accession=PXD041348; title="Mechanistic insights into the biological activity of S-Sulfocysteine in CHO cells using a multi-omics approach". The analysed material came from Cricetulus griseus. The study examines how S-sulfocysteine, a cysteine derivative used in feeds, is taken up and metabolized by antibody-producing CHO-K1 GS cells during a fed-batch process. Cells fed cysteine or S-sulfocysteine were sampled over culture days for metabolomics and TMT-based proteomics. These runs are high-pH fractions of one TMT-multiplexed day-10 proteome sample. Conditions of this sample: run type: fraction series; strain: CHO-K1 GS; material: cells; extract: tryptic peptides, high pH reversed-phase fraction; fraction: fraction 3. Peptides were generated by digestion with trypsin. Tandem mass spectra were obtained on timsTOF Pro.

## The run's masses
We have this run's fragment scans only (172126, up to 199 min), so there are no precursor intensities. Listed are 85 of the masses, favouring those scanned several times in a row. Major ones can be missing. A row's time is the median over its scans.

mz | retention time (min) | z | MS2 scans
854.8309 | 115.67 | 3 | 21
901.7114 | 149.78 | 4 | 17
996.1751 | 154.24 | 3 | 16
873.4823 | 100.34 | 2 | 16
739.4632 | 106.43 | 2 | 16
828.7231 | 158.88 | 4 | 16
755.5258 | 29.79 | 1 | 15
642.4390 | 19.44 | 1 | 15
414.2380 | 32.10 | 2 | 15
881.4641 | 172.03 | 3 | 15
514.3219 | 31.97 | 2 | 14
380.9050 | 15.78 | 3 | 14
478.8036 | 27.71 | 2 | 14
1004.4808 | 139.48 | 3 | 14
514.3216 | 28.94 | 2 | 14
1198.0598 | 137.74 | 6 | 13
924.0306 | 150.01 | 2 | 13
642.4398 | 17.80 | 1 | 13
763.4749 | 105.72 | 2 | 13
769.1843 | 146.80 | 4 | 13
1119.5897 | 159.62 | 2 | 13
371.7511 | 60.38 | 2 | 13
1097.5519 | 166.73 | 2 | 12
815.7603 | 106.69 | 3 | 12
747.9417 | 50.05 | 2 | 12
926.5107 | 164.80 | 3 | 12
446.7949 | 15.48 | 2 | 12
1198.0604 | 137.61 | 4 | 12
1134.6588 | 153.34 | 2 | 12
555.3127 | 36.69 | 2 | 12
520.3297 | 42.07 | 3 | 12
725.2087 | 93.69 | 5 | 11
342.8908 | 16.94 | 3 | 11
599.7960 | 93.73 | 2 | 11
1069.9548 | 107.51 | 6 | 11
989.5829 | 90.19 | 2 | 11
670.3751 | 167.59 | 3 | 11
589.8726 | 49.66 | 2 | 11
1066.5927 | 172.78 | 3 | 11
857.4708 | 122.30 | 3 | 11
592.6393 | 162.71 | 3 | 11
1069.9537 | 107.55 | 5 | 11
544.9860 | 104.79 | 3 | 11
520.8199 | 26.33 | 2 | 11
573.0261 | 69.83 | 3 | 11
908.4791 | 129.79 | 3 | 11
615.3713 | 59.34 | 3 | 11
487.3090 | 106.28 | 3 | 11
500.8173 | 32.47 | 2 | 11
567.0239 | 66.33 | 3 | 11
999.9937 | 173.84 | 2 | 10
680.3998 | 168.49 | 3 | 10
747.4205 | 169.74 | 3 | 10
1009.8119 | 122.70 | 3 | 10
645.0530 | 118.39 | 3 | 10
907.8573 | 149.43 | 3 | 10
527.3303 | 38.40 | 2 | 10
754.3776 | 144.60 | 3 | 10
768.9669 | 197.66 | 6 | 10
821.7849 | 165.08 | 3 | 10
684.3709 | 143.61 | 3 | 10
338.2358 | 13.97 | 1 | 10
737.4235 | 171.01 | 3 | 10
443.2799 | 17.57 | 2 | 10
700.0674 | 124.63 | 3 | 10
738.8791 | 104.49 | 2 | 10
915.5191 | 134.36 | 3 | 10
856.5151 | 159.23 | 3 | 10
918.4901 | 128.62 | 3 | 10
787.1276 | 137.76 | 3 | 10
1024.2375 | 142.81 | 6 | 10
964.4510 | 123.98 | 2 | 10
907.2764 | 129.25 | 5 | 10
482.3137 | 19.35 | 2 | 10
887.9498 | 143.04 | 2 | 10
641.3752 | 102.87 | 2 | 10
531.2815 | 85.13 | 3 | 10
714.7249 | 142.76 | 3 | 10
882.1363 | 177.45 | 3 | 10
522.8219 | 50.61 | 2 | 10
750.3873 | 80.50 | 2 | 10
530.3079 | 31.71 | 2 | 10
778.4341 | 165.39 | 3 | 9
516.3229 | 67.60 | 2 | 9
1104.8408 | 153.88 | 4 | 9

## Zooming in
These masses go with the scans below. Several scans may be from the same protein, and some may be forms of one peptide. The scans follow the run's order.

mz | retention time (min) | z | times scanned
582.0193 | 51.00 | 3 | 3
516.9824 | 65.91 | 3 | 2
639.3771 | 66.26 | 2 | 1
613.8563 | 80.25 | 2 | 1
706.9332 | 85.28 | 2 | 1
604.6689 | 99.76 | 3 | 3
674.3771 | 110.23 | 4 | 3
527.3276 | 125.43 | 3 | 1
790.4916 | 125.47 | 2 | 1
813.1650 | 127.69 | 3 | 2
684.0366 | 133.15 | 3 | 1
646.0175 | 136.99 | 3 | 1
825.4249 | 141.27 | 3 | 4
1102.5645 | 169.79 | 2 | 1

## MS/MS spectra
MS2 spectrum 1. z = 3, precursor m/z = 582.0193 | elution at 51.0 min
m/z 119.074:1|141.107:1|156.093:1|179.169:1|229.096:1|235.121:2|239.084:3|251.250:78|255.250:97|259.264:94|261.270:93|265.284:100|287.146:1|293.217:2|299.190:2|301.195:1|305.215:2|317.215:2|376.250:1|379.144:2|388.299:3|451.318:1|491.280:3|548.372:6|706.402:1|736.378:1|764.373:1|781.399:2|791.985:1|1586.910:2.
Proposed sequence: [TMTpro]-ADSGEK[TMTpro]PK[TMTpro]
ID confidence: strong
Interpreted peaks: 451.318: y1, 548.372: y2, 376.250: b1, 491.280: b2, 764.373: b5, 736.378: a5, 305.215: whole tag

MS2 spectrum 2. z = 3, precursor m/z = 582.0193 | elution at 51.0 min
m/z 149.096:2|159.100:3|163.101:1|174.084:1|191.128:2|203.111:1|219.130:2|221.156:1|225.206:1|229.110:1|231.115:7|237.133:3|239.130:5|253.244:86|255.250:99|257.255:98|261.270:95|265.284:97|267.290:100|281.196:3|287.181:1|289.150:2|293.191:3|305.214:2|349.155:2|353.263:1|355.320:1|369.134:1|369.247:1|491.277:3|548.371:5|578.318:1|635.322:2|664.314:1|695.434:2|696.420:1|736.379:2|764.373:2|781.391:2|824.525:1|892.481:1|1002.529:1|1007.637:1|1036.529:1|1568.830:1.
The same precursor as scan 1 and at about the same time. The peaks in common include that scan's b2, b5 and y2.
Proposed sequence: [TMTpro]-ADSGEK[TMTpro]PK[TMTpro]
ID confidence: strong
Interpreted peaks: 548.371: y2, 491.277: b2, 764.373: b5, 736.379: a5, 305.214: whole tag

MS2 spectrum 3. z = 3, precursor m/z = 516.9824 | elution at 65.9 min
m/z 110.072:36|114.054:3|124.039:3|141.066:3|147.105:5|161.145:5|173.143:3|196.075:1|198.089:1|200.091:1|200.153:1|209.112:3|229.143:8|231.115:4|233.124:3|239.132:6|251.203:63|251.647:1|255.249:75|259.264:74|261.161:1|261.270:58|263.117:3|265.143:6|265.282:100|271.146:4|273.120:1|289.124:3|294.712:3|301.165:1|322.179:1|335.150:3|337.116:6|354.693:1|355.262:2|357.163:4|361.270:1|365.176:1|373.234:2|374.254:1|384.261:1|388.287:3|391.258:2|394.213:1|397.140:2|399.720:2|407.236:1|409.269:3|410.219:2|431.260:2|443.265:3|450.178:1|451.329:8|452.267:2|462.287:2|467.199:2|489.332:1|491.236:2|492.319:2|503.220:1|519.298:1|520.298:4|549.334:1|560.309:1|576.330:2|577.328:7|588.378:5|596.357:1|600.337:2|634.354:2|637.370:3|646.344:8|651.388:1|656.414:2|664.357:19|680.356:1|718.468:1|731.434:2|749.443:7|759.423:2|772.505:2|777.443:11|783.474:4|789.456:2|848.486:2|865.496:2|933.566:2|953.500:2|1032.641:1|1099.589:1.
Proposed sequence: [TMTpro]-SQGSLALHK[TMTpro]
ID confidence: very strong
Interpreted peaks: 588.378: y2, 772.505: y4, 520.298: b2, 577.328: b3, 664.357: b4, 777.443: b5, 848.486: b6, 560.309: b3-NH3, 646.344: b4-H2O, 759.423: b5-H2O, 492.319: a2, 549.334: a3, 749.443: a5, 110.072: imm H

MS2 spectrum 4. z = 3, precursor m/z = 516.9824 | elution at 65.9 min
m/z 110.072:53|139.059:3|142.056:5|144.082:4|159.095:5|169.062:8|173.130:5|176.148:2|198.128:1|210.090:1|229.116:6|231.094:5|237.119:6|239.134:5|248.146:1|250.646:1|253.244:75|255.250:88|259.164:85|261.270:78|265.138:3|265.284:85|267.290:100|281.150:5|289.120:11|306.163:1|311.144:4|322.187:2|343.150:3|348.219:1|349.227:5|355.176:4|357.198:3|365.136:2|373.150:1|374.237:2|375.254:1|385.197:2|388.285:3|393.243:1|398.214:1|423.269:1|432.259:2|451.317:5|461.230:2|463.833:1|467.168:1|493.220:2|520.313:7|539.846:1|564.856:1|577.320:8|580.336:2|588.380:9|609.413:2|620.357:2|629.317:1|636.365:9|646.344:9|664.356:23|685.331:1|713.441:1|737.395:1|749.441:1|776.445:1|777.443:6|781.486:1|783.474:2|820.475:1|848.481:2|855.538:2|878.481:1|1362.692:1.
The same precursor as scan 3 and at about the same time. The peaks in common include that scan's b3, b4, b5, b6 and y2.
Proposed sequence: [TMTpro]-SQGSLALHK[TMTpro]
ID confidence: very strong
Interpreted peaks: 451.317: y1, 588.380: y2, 520.313: b2, 577.320: b3, 664.356: b4, 777.443: b5, 848.481: b6, 646.344: b4-H2O, 636.365: a4, 110.072: imm H

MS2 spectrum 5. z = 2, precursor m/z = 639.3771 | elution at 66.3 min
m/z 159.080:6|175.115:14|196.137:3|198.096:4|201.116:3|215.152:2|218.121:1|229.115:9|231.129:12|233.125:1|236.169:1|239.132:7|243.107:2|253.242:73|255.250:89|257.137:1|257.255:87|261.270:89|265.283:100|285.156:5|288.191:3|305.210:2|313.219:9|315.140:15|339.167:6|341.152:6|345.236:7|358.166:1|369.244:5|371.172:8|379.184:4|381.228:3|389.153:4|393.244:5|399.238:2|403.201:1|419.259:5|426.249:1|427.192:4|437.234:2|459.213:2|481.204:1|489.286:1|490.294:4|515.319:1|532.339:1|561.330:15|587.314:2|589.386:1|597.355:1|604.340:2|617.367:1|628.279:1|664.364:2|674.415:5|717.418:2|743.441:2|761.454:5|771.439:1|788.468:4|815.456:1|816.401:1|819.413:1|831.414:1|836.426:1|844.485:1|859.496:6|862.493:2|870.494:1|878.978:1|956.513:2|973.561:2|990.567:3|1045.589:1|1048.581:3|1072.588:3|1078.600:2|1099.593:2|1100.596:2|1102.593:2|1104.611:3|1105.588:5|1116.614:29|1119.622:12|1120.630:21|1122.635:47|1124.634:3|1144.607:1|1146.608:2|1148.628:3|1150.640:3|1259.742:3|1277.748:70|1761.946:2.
Proposed sequence: [TMTpro]-NAALSTQLR
ID confidence: strong
Interpreted peaks: 604.340: y5, 717.418: y6, 788.468: y7, 859.496: y8, 419.259: b1, 490.294: b2, 561.330: b3, 674.415: b4, 761.454: b5, 862.493: b6, 990.567: b7, 399.238: y3-NH3, 587.314: y5-NH3, 771.439: y7-NH3, 743.441: b5-H2O, 844.485: b6-H2O, 1277.748: precursor

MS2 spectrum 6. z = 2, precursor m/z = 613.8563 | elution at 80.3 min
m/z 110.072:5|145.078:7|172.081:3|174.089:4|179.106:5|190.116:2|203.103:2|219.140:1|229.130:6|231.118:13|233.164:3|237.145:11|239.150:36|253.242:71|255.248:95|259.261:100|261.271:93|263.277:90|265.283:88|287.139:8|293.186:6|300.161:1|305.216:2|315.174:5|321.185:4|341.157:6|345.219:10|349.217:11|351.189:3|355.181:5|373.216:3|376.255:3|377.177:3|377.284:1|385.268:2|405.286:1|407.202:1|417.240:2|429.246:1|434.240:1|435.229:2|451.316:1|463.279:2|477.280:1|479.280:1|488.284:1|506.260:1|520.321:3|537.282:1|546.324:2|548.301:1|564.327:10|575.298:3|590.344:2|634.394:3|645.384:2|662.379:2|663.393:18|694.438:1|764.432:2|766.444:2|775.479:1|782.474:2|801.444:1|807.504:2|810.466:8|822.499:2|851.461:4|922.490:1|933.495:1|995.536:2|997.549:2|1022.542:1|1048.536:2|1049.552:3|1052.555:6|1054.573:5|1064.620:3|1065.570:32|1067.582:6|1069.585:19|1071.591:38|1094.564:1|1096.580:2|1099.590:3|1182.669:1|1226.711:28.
Proposed sequence: [TMTpro]-ASTVFIER
ID confidence: very weak
Interpreted peaks: 417.240: y3, 764.432: y6, 851.461: y7, 376.255: b1, 463.279: b2, 564.327: b3, 663.393: b4, 810.466: b5, 287.139: y2-NH3, 546.324: b3-H2O, 645.384: b4-H2O, 782.474: a5

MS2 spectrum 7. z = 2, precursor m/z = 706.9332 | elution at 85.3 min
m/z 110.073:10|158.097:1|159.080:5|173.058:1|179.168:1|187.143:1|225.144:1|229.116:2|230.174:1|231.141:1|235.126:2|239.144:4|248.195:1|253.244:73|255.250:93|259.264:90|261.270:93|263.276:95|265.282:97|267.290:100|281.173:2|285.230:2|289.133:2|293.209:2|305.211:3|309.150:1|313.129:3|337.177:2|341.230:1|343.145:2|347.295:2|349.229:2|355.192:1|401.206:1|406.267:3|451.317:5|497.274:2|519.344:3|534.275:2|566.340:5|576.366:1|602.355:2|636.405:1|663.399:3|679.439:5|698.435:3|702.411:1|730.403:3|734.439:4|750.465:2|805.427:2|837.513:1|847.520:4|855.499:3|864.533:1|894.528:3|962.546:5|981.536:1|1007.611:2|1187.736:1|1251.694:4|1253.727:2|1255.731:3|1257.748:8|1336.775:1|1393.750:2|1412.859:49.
Proposed sequence: [TMTpro]-TLGSAIDK[TMTpro]
ID confidence: strong
Interpreted peaks: 451.317: y1, 566.340: y2, 679.439: y3, 750.465: y4, 837.513: y5, 894.528: y6, 1007.611: y7, 406.267: b1, 519.344: b2, 576.366: b3, 663.399: b4, 734.439: b5, 847.520: b6, 962.546: b7, 1412.859: precursor

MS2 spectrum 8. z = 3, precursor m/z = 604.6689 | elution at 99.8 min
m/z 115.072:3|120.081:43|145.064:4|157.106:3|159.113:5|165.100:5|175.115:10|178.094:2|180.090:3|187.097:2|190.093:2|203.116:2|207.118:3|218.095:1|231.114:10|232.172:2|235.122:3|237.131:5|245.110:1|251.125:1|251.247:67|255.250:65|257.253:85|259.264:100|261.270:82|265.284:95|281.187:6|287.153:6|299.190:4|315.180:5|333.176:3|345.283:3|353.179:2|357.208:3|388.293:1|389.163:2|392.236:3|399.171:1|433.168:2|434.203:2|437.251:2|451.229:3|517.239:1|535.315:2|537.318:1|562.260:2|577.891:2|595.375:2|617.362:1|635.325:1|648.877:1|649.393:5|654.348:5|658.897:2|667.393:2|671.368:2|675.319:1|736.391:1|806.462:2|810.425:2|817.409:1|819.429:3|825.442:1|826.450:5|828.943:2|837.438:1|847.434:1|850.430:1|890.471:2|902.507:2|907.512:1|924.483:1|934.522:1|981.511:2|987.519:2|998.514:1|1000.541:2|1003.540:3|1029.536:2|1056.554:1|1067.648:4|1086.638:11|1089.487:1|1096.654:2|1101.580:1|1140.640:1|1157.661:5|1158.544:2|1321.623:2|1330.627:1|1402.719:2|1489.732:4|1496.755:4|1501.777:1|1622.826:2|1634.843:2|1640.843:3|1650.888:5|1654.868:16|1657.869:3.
Proposed sequence: [TMTpro]-SFDK[TMTpro]FQFER
ID confidence: strong
Interpreted peaks: 451.229: y3, 654.348: b3, 1086.638: b4, 617.362: b5²⁺, 819.429: b8²⁺, 434.203: y3-NH3, 562.260: y4-NH3, 1140.640: y6-H2O, 1402.719: y8-H2O, 535.315: b4-NH3²⁺, 810.425: b8-H2O²⁺, 120.081: imm F

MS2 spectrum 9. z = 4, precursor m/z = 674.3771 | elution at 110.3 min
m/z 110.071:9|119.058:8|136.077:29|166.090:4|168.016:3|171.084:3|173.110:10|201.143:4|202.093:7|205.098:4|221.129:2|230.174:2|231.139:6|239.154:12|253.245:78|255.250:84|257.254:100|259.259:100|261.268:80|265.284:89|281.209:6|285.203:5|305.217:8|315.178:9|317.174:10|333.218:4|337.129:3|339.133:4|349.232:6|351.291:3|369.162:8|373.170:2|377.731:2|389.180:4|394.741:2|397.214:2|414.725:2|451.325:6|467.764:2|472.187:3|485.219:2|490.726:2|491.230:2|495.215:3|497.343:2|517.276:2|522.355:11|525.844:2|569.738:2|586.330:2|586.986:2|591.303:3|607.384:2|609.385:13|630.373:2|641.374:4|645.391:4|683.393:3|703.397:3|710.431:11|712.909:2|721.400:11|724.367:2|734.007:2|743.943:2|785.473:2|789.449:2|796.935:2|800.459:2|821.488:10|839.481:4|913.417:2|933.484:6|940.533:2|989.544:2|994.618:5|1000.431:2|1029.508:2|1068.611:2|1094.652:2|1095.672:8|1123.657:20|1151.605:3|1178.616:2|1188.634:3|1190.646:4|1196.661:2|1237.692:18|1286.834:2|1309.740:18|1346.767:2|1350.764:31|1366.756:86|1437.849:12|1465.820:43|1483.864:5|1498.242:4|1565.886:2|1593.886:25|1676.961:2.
Proposed sequence: [TMTpro]-GK[TMTpro]AEEWGVQYVETSAK[TMTpro]
ID confidence: very strong
Interpreted peaks: 451.325: y1, 522.355: y2, 609.385: y3, 710.431: y4, 839.481: y5, 994.618: b4, 1123.657: b5, 1309.740: b6, 1366.756: b7, 1465.820: b8, 1593.886: b9, 1565.886: a9, 136.077: imm Y

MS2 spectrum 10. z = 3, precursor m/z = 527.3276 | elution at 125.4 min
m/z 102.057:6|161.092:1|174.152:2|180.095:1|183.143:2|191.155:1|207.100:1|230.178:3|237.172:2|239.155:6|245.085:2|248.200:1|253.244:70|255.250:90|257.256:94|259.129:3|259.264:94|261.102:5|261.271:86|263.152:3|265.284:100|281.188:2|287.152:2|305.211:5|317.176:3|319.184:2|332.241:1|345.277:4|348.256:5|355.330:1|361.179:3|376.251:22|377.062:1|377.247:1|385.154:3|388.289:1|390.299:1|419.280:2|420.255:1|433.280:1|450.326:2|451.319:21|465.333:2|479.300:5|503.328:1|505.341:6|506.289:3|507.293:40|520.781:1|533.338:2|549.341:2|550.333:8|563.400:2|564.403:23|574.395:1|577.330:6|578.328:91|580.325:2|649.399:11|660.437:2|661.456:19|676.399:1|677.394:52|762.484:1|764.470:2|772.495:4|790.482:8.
Proposed sequence: [TMTpro]-AMAVLEPLK[TMTpro]
ID confidence: very strong
Interpreted peaks: 451.319: y1, 564.403: y2, 661.456: y3, 376.251: b1, 507.293: b2, 578.328: b3, 677.394: b4, 790.482: b5, 772.495: y4-H2O, 348.256: a1, 479.300: a2, 550.333: a3, 649.399: a4, 762.484: a5

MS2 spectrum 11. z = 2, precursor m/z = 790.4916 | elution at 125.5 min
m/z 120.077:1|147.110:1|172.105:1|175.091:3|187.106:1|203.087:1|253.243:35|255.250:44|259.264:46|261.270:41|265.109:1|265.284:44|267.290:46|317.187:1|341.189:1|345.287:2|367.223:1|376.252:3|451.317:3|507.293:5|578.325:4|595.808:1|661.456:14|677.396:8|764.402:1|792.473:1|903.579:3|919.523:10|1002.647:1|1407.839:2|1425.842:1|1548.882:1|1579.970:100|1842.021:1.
The same neutral mass as scan 10, in a different charge state and at about the same time. The peaks in common include that scan's b1, b2, b3, b4, y1 and y3.
Proposed sequence: [TMTpro]-AMAVLEPLK[TMTpro]
ID confidence: strong
Interpreted peaks: 451.317: y1, 661.456: y3, 903.579: y5, 1002.647: y6, 376.252: b1, 507.293: b2, 578.325: b3, 677.396: b4, 919.523: b6, 1579.970: precursor

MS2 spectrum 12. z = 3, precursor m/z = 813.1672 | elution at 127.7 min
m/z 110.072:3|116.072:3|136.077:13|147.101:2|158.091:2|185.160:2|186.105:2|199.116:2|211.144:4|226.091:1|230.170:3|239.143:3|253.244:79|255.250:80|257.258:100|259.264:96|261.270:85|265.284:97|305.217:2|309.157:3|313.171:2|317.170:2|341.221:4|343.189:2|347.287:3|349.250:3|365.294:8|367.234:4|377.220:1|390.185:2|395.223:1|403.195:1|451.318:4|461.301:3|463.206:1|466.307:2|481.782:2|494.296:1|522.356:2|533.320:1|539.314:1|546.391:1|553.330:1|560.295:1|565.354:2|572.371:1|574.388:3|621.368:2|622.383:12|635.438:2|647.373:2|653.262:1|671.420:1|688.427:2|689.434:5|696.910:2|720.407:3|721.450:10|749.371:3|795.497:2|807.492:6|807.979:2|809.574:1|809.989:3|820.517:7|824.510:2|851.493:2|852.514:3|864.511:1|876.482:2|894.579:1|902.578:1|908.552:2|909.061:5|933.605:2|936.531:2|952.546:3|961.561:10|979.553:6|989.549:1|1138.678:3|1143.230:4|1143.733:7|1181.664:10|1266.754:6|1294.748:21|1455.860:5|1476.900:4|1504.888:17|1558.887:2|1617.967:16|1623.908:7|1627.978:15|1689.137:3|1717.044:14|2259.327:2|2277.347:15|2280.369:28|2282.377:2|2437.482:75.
Proposed sequence: [TMTpro]-AEEDK[TMTpro]IPLLVVGNK[TMTpro]
ID confidence: strong
Interpreted peaks: 451.318: y1, 565.354: y2, 622.383: y3, 721.450: y4, 820.517: y5, 933.605: y6, 1143.733: y8, 572.371: y8²⁺, 1689.137: y10, 902.578: y11²⁺, 749.371: b4, 1181.664: b5, 1294.748: b6, 1504.888: b8, 1617.967: b9, 1717.044: b10, 908.552: b11²⁺, 1266.754: a6, 807.492: precursor-NH3³⁺, 2437.482: precursor, 909.061: b11²⁺ iso1

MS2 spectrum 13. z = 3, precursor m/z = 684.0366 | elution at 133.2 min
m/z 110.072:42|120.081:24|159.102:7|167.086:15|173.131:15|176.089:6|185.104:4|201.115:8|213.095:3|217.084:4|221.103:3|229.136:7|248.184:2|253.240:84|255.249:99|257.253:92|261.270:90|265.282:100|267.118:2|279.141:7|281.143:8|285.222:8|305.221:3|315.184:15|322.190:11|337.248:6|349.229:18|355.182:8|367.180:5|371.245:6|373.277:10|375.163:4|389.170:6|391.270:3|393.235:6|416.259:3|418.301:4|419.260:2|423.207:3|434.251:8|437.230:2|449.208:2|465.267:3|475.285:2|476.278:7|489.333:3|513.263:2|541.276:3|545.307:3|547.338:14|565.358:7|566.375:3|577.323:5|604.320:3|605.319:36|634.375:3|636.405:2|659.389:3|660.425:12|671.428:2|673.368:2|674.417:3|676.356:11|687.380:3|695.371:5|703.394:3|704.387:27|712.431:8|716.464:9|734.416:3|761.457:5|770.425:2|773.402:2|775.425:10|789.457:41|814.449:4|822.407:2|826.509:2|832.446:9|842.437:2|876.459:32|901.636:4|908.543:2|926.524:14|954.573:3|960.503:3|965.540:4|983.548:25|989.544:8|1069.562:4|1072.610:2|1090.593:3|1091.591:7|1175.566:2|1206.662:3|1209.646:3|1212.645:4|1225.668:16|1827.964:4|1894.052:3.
Proposed sequence: [TMTpro]-NGEVAGQTLSLMEQLR
ID confidence: strong
Interpreted peaks: 416.259: y3, 545.307: y4, 876.459: y7, 989.544: y8, 1090.593: y9, 419.260: b1, 476.278: b2, 605.319: b3, 704.387: b4, 775.425: b5, 832.446: b6, 960.503: b7, 577.323: a3

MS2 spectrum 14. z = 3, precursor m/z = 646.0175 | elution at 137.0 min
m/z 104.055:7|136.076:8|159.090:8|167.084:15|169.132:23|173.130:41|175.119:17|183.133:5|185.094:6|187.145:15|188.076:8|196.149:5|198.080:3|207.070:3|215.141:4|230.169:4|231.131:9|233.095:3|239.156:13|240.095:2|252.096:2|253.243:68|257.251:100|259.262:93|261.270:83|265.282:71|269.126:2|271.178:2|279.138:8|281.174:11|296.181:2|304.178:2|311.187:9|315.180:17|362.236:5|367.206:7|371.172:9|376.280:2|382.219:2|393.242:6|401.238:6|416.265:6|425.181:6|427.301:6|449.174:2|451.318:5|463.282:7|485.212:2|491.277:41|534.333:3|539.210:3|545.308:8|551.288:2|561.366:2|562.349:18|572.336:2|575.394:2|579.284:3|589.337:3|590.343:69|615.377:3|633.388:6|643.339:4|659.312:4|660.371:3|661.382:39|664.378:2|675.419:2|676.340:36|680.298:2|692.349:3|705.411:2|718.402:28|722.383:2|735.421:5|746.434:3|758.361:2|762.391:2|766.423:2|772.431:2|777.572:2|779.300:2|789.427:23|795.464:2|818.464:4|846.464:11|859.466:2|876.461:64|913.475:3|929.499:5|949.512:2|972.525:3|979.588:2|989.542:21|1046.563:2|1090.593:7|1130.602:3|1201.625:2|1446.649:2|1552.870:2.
Compared with scan 13, the neutral mass is about 114.06 Da lighter. The peaks in common include scan 13's y3, y4, y7, y8 and y9. Shifted by that mass: scan 13's b4 to 590.343 (b3 here), b5 to 661.382 (b4 here), b6 to 718.402 (b5 here), b7 to 846.464 (b6 here).
Proposed sequence: [TMTpro]-GEVAGQTLSLMEQLR
ID confidence: very strong
Interpreted peaks: 175.119: y1, 416.265: y3, 545.308: y4, 676.340: y5, 789.427: y6, 876.461: y7, 989.542: y8, 1090.593: y9, 362.236: b1, 491.277: b2, 590.343: b3, 661.382: b4, 718.402: b5, 846.464: b6, 271.178: y2-NH3, 659.312: y5-NH3, 972.525: y8-NH3, 1201.625: y10-NH3, 572.336: b3-H2O, 929.499: b7-H2O, 1130.602: b9-NH3, 463.282: a2, 562.349: a3, 633.388: a4, 818.464: a6, 104.055: imm M

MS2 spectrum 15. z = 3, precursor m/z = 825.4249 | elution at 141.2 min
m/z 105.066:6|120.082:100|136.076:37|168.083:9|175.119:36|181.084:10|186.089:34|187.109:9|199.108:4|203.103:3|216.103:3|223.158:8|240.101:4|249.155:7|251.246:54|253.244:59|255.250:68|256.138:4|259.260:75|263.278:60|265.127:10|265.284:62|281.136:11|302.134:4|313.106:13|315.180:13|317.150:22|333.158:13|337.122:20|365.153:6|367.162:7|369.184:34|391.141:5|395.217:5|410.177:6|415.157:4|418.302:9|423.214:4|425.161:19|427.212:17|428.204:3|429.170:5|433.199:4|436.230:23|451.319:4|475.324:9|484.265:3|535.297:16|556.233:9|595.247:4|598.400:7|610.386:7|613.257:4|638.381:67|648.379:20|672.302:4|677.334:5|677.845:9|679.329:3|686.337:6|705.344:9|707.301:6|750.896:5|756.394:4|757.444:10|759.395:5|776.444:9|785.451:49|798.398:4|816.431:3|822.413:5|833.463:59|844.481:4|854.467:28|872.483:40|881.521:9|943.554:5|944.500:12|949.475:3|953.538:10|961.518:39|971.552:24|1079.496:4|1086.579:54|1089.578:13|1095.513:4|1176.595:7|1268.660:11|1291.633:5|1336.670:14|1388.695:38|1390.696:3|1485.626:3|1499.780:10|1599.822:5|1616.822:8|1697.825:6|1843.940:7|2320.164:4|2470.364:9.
Proposed sequence: [TMTpro]-LGYFSVDPDSQQGQLVFNR
ID confidence: very strong
Interpreted peaks: 175.119: y1, 436.230: y3, 535.297: y4, 648.379: y5, 776.444: y6, 833.463: y7, 961.518: y8, 1089.578: y9, 1176.595: y10, 1291.633: y11, 1388.695: y12, 418.302: b1, 475.324: b2, 638.381: b3, 785.451: b4, 872.483: b5, 971.552: b6, 1086.579: b7, 816.431: y7-NH3, 944.500: y8-NH3, 686.337: y12-NH3²⁺, 854.467: b5-H2O, 953.538: b6-H2O, 610.386: a3, 943.554: a6, 186.089: internal-QG, 187.109: internal-SV, 302.134: internal-SVD, 556.233: internal-PDSQQ, 613.257: internal-PDSQQG, 120.082: imm F, 136.076: imm Y

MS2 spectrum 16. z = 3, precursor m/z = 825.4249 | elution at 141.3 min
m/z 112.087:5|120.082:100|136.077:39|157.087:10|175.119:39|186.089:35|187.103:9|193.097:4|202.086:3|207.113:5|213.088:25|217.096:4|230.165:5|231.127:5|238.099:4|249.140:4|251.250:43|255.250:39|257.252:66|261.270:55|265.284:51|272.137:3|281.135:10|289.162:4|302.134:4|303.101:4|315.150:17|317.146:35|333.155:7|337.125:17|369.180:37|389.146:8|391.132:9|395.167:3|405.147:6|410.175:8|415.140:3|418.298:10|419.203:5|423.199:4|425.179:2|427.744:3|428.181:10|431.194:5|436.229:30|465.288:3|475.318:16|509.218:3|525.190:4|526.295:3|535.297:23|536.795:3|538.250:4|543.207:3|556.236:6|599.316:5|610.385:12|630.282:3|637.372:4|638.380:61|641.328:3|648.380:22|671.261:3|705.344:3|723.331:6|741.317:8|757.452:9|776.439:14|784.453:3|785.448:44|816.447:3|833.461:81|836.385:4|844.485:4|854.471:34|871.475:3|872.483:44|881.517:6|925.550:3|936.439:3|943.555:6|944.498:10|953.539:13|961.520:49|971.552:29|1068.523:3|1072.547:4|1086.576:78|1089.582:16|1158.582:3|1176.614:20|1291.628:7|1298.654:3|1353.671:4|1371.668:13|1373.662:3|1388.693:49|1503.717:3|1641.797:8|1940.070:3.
The same precursor as scan 15 and at about the same time. Shared peaks include scan 15's y5, y6, y7, y8, y9, y10, y11 and y12.
Proposed sequence: [TMTpro]-LGYFSVDPDSQQGQLVFNR
ID confidence: very strong
Interpreted peaks: 175.119: y1, 289.162: y2, 436.229: y3, 535.297: y4, 648.380: y5, 776.439: y6, 833.461: y7, 961.520: y8, 1089.582: y9, 1176.614: y10, 1291.628: y11, 1388.693: y12, 1503.717: y13, 418.298: b1, 475.318: b2, 638.380: b3, 785.448: b4, 872.483: b5, 971.552: b6, 1086.576: b7, 1298.654: b9, 1641.797: b12, 272.137: y2-NH3, 419.203: y3-NH3, 944.498: y8-NH3, 1072.547: y9-NH3, 1371.668: y12-NH3, 854.471: b5-H2O, 953.539: b6-H2O, 610.385: a3, 757.452: a4, 844.485: a5, 943.555: a6, 213.088: internal-DP, 302.134: internal-SVD, 556.236: internal-PDSQQ, 112.087: imm R-NH3, 120.082: imm F, 136.077: imm Y

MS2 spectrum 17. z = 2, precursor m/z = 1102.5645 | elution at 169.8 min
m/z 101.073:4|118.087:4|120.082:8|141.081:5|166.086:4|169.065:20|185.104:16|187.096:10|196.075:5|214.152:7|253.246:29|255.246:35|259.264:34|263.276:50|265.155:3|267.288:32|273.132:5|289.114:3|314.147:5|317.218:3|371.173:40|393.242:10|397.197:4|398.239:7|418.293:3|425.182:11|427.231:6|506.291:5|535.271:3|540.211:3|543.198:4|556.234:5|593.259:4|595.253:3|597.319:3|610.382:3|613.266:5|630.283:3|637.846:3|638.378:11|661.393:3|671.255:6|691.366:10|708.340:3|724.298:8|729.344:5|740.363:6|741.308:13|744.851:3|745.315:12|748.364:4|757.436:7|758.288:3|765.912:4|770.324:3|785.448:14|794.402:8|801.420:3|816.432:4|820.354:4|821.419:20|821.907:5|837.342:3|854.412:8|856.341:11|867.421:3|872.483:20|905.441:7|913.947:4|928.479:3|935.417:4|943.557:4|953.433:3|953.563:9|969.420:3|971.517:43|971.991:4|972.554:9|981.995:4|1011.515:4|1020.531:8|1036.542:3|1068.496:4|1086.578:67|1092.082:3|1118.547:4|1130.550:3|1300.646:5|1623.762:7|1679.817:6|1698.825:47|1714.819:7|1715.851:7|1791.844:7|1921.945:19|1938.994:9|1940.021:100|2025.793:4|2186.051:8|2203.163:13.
Compared with scan 15, this peptide measures about 270.14 Da lighter. The peaks in common include scan 15's b1, b3, b4, b5 and b7. Shifted by that mass: scan 15's y3 to 166.086 (y1 here), y4 to 265.155 (y2 here), y8 to 691.366 (y6 here), y12 to 1118.547 (y10 here).
Proposed sequence: [TMTpro]-LGYFSVDPDSQQGQLVF
ID confidence: very strong
Interpreted peaks: 166.086: y1, 265.155: y2, 506.291: y4, 691.366: y6, 1118.547: y10, 418.293: b1, 638.378: b3, 785.448: b4, 872.483: b5, 1086.578: b7, 1698.825: b13, 1921.945: b15-H2O, 610.382: a3, 314.147: internal-QQG, 398.239: internal-GQLV, 427.231: internal-QGQL, 556.234: internal-PDSQQ, 120.082: imm F

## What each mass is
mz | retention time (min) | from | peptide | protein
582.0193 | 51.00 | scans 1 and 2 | [TMTpro]-ADSGEK[TMTpro]PK[TMTpro] | Glutamine--tRNA ligase (A0A061I7C5)
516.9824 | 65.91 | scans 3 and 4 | [TMTpro]-SQGSLALHK[TMTpro] | small monomeric GTPase (G3H5E5)
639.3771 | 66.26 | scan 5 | [TMTpro]-NAALSTQLR | Glutamine--tRNA ligase (A0A061I7C5)
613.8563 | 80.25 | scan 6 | [TMTpro]-ASTVFIER (only a guess) | Glutamine--tRNA ligase (A0A061I7C5), if the peptide is right
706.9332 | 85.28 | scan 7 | [TMTpro]-TLGSAIDK[TMTpro] | Glutamine--tRNA ligase (A0A061I7C5)
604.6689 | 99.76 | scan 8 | [TMTpro]-SFDK[TMTpro]FQFER | Glutamine--tRNA ligase (A0A061I7C5)
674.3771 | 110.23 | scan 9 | [TMTpro]-GK[TMTpro]AEEWGVQYVETSAK[TMTpro] | small monomeric GTPase (G3H5E5)
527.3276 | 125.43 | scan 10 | [TMTpro]-AMAVLEPLK[TMTpro] | Glutamine--tRNA ligase (A0A061I7C5)
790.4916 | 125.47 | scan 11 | [TMTpro]-AMAVLEPLK[TMTpro] | Glutamine--tRNA ligase (A0A061I7C5)
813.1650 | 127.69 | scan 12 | [TMTpro]-AEEDK[TMTpro]IPLLVVGNK[TMTpro] | small monomeric GTPase (G3H5E5)
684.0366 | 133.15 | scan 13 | [TMTpro]-NGEVAGQTLSLMEQLR | Glutamine--tRNA ligase (A0A061I7C5)
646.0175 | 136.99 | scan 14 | [TMTpro]-GEVAGQTLSLMEQLR | Glutamine--tRNA ligase (A0A061I7C5)
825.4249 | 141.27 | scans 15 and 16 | [TMTpro]-LGYFSVDPDSQQGQLVFNR | Glutamine--tRNA ligase (A0A061I7C5)
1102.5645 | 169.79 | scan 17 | [TMTpro]-LGYFSVDPDSQQGQLVF | Glutamine--tRNA ligase (A0A061I7C5)

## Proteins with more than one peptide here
- Scans 1, 2, 5, 7, 8, 10, 11, 13, 14, 15, 16 and 17: 9 peptides of Glutamine--tRNA ligase (H671_4g13282, A0A061I7C5). These scans cover residues 26-34, 43-50, 229-244, 601-609, 701-708 and 770-797 of its 808 residues. Scan 6 may belong here too.
- Scans 3, 4, 9 and 12: 3 peptides of small monomeric GTPase (I79_005532, G3H5E5). These scans cover residues 8-16, 137-150 and 166-181 of its 227 residues.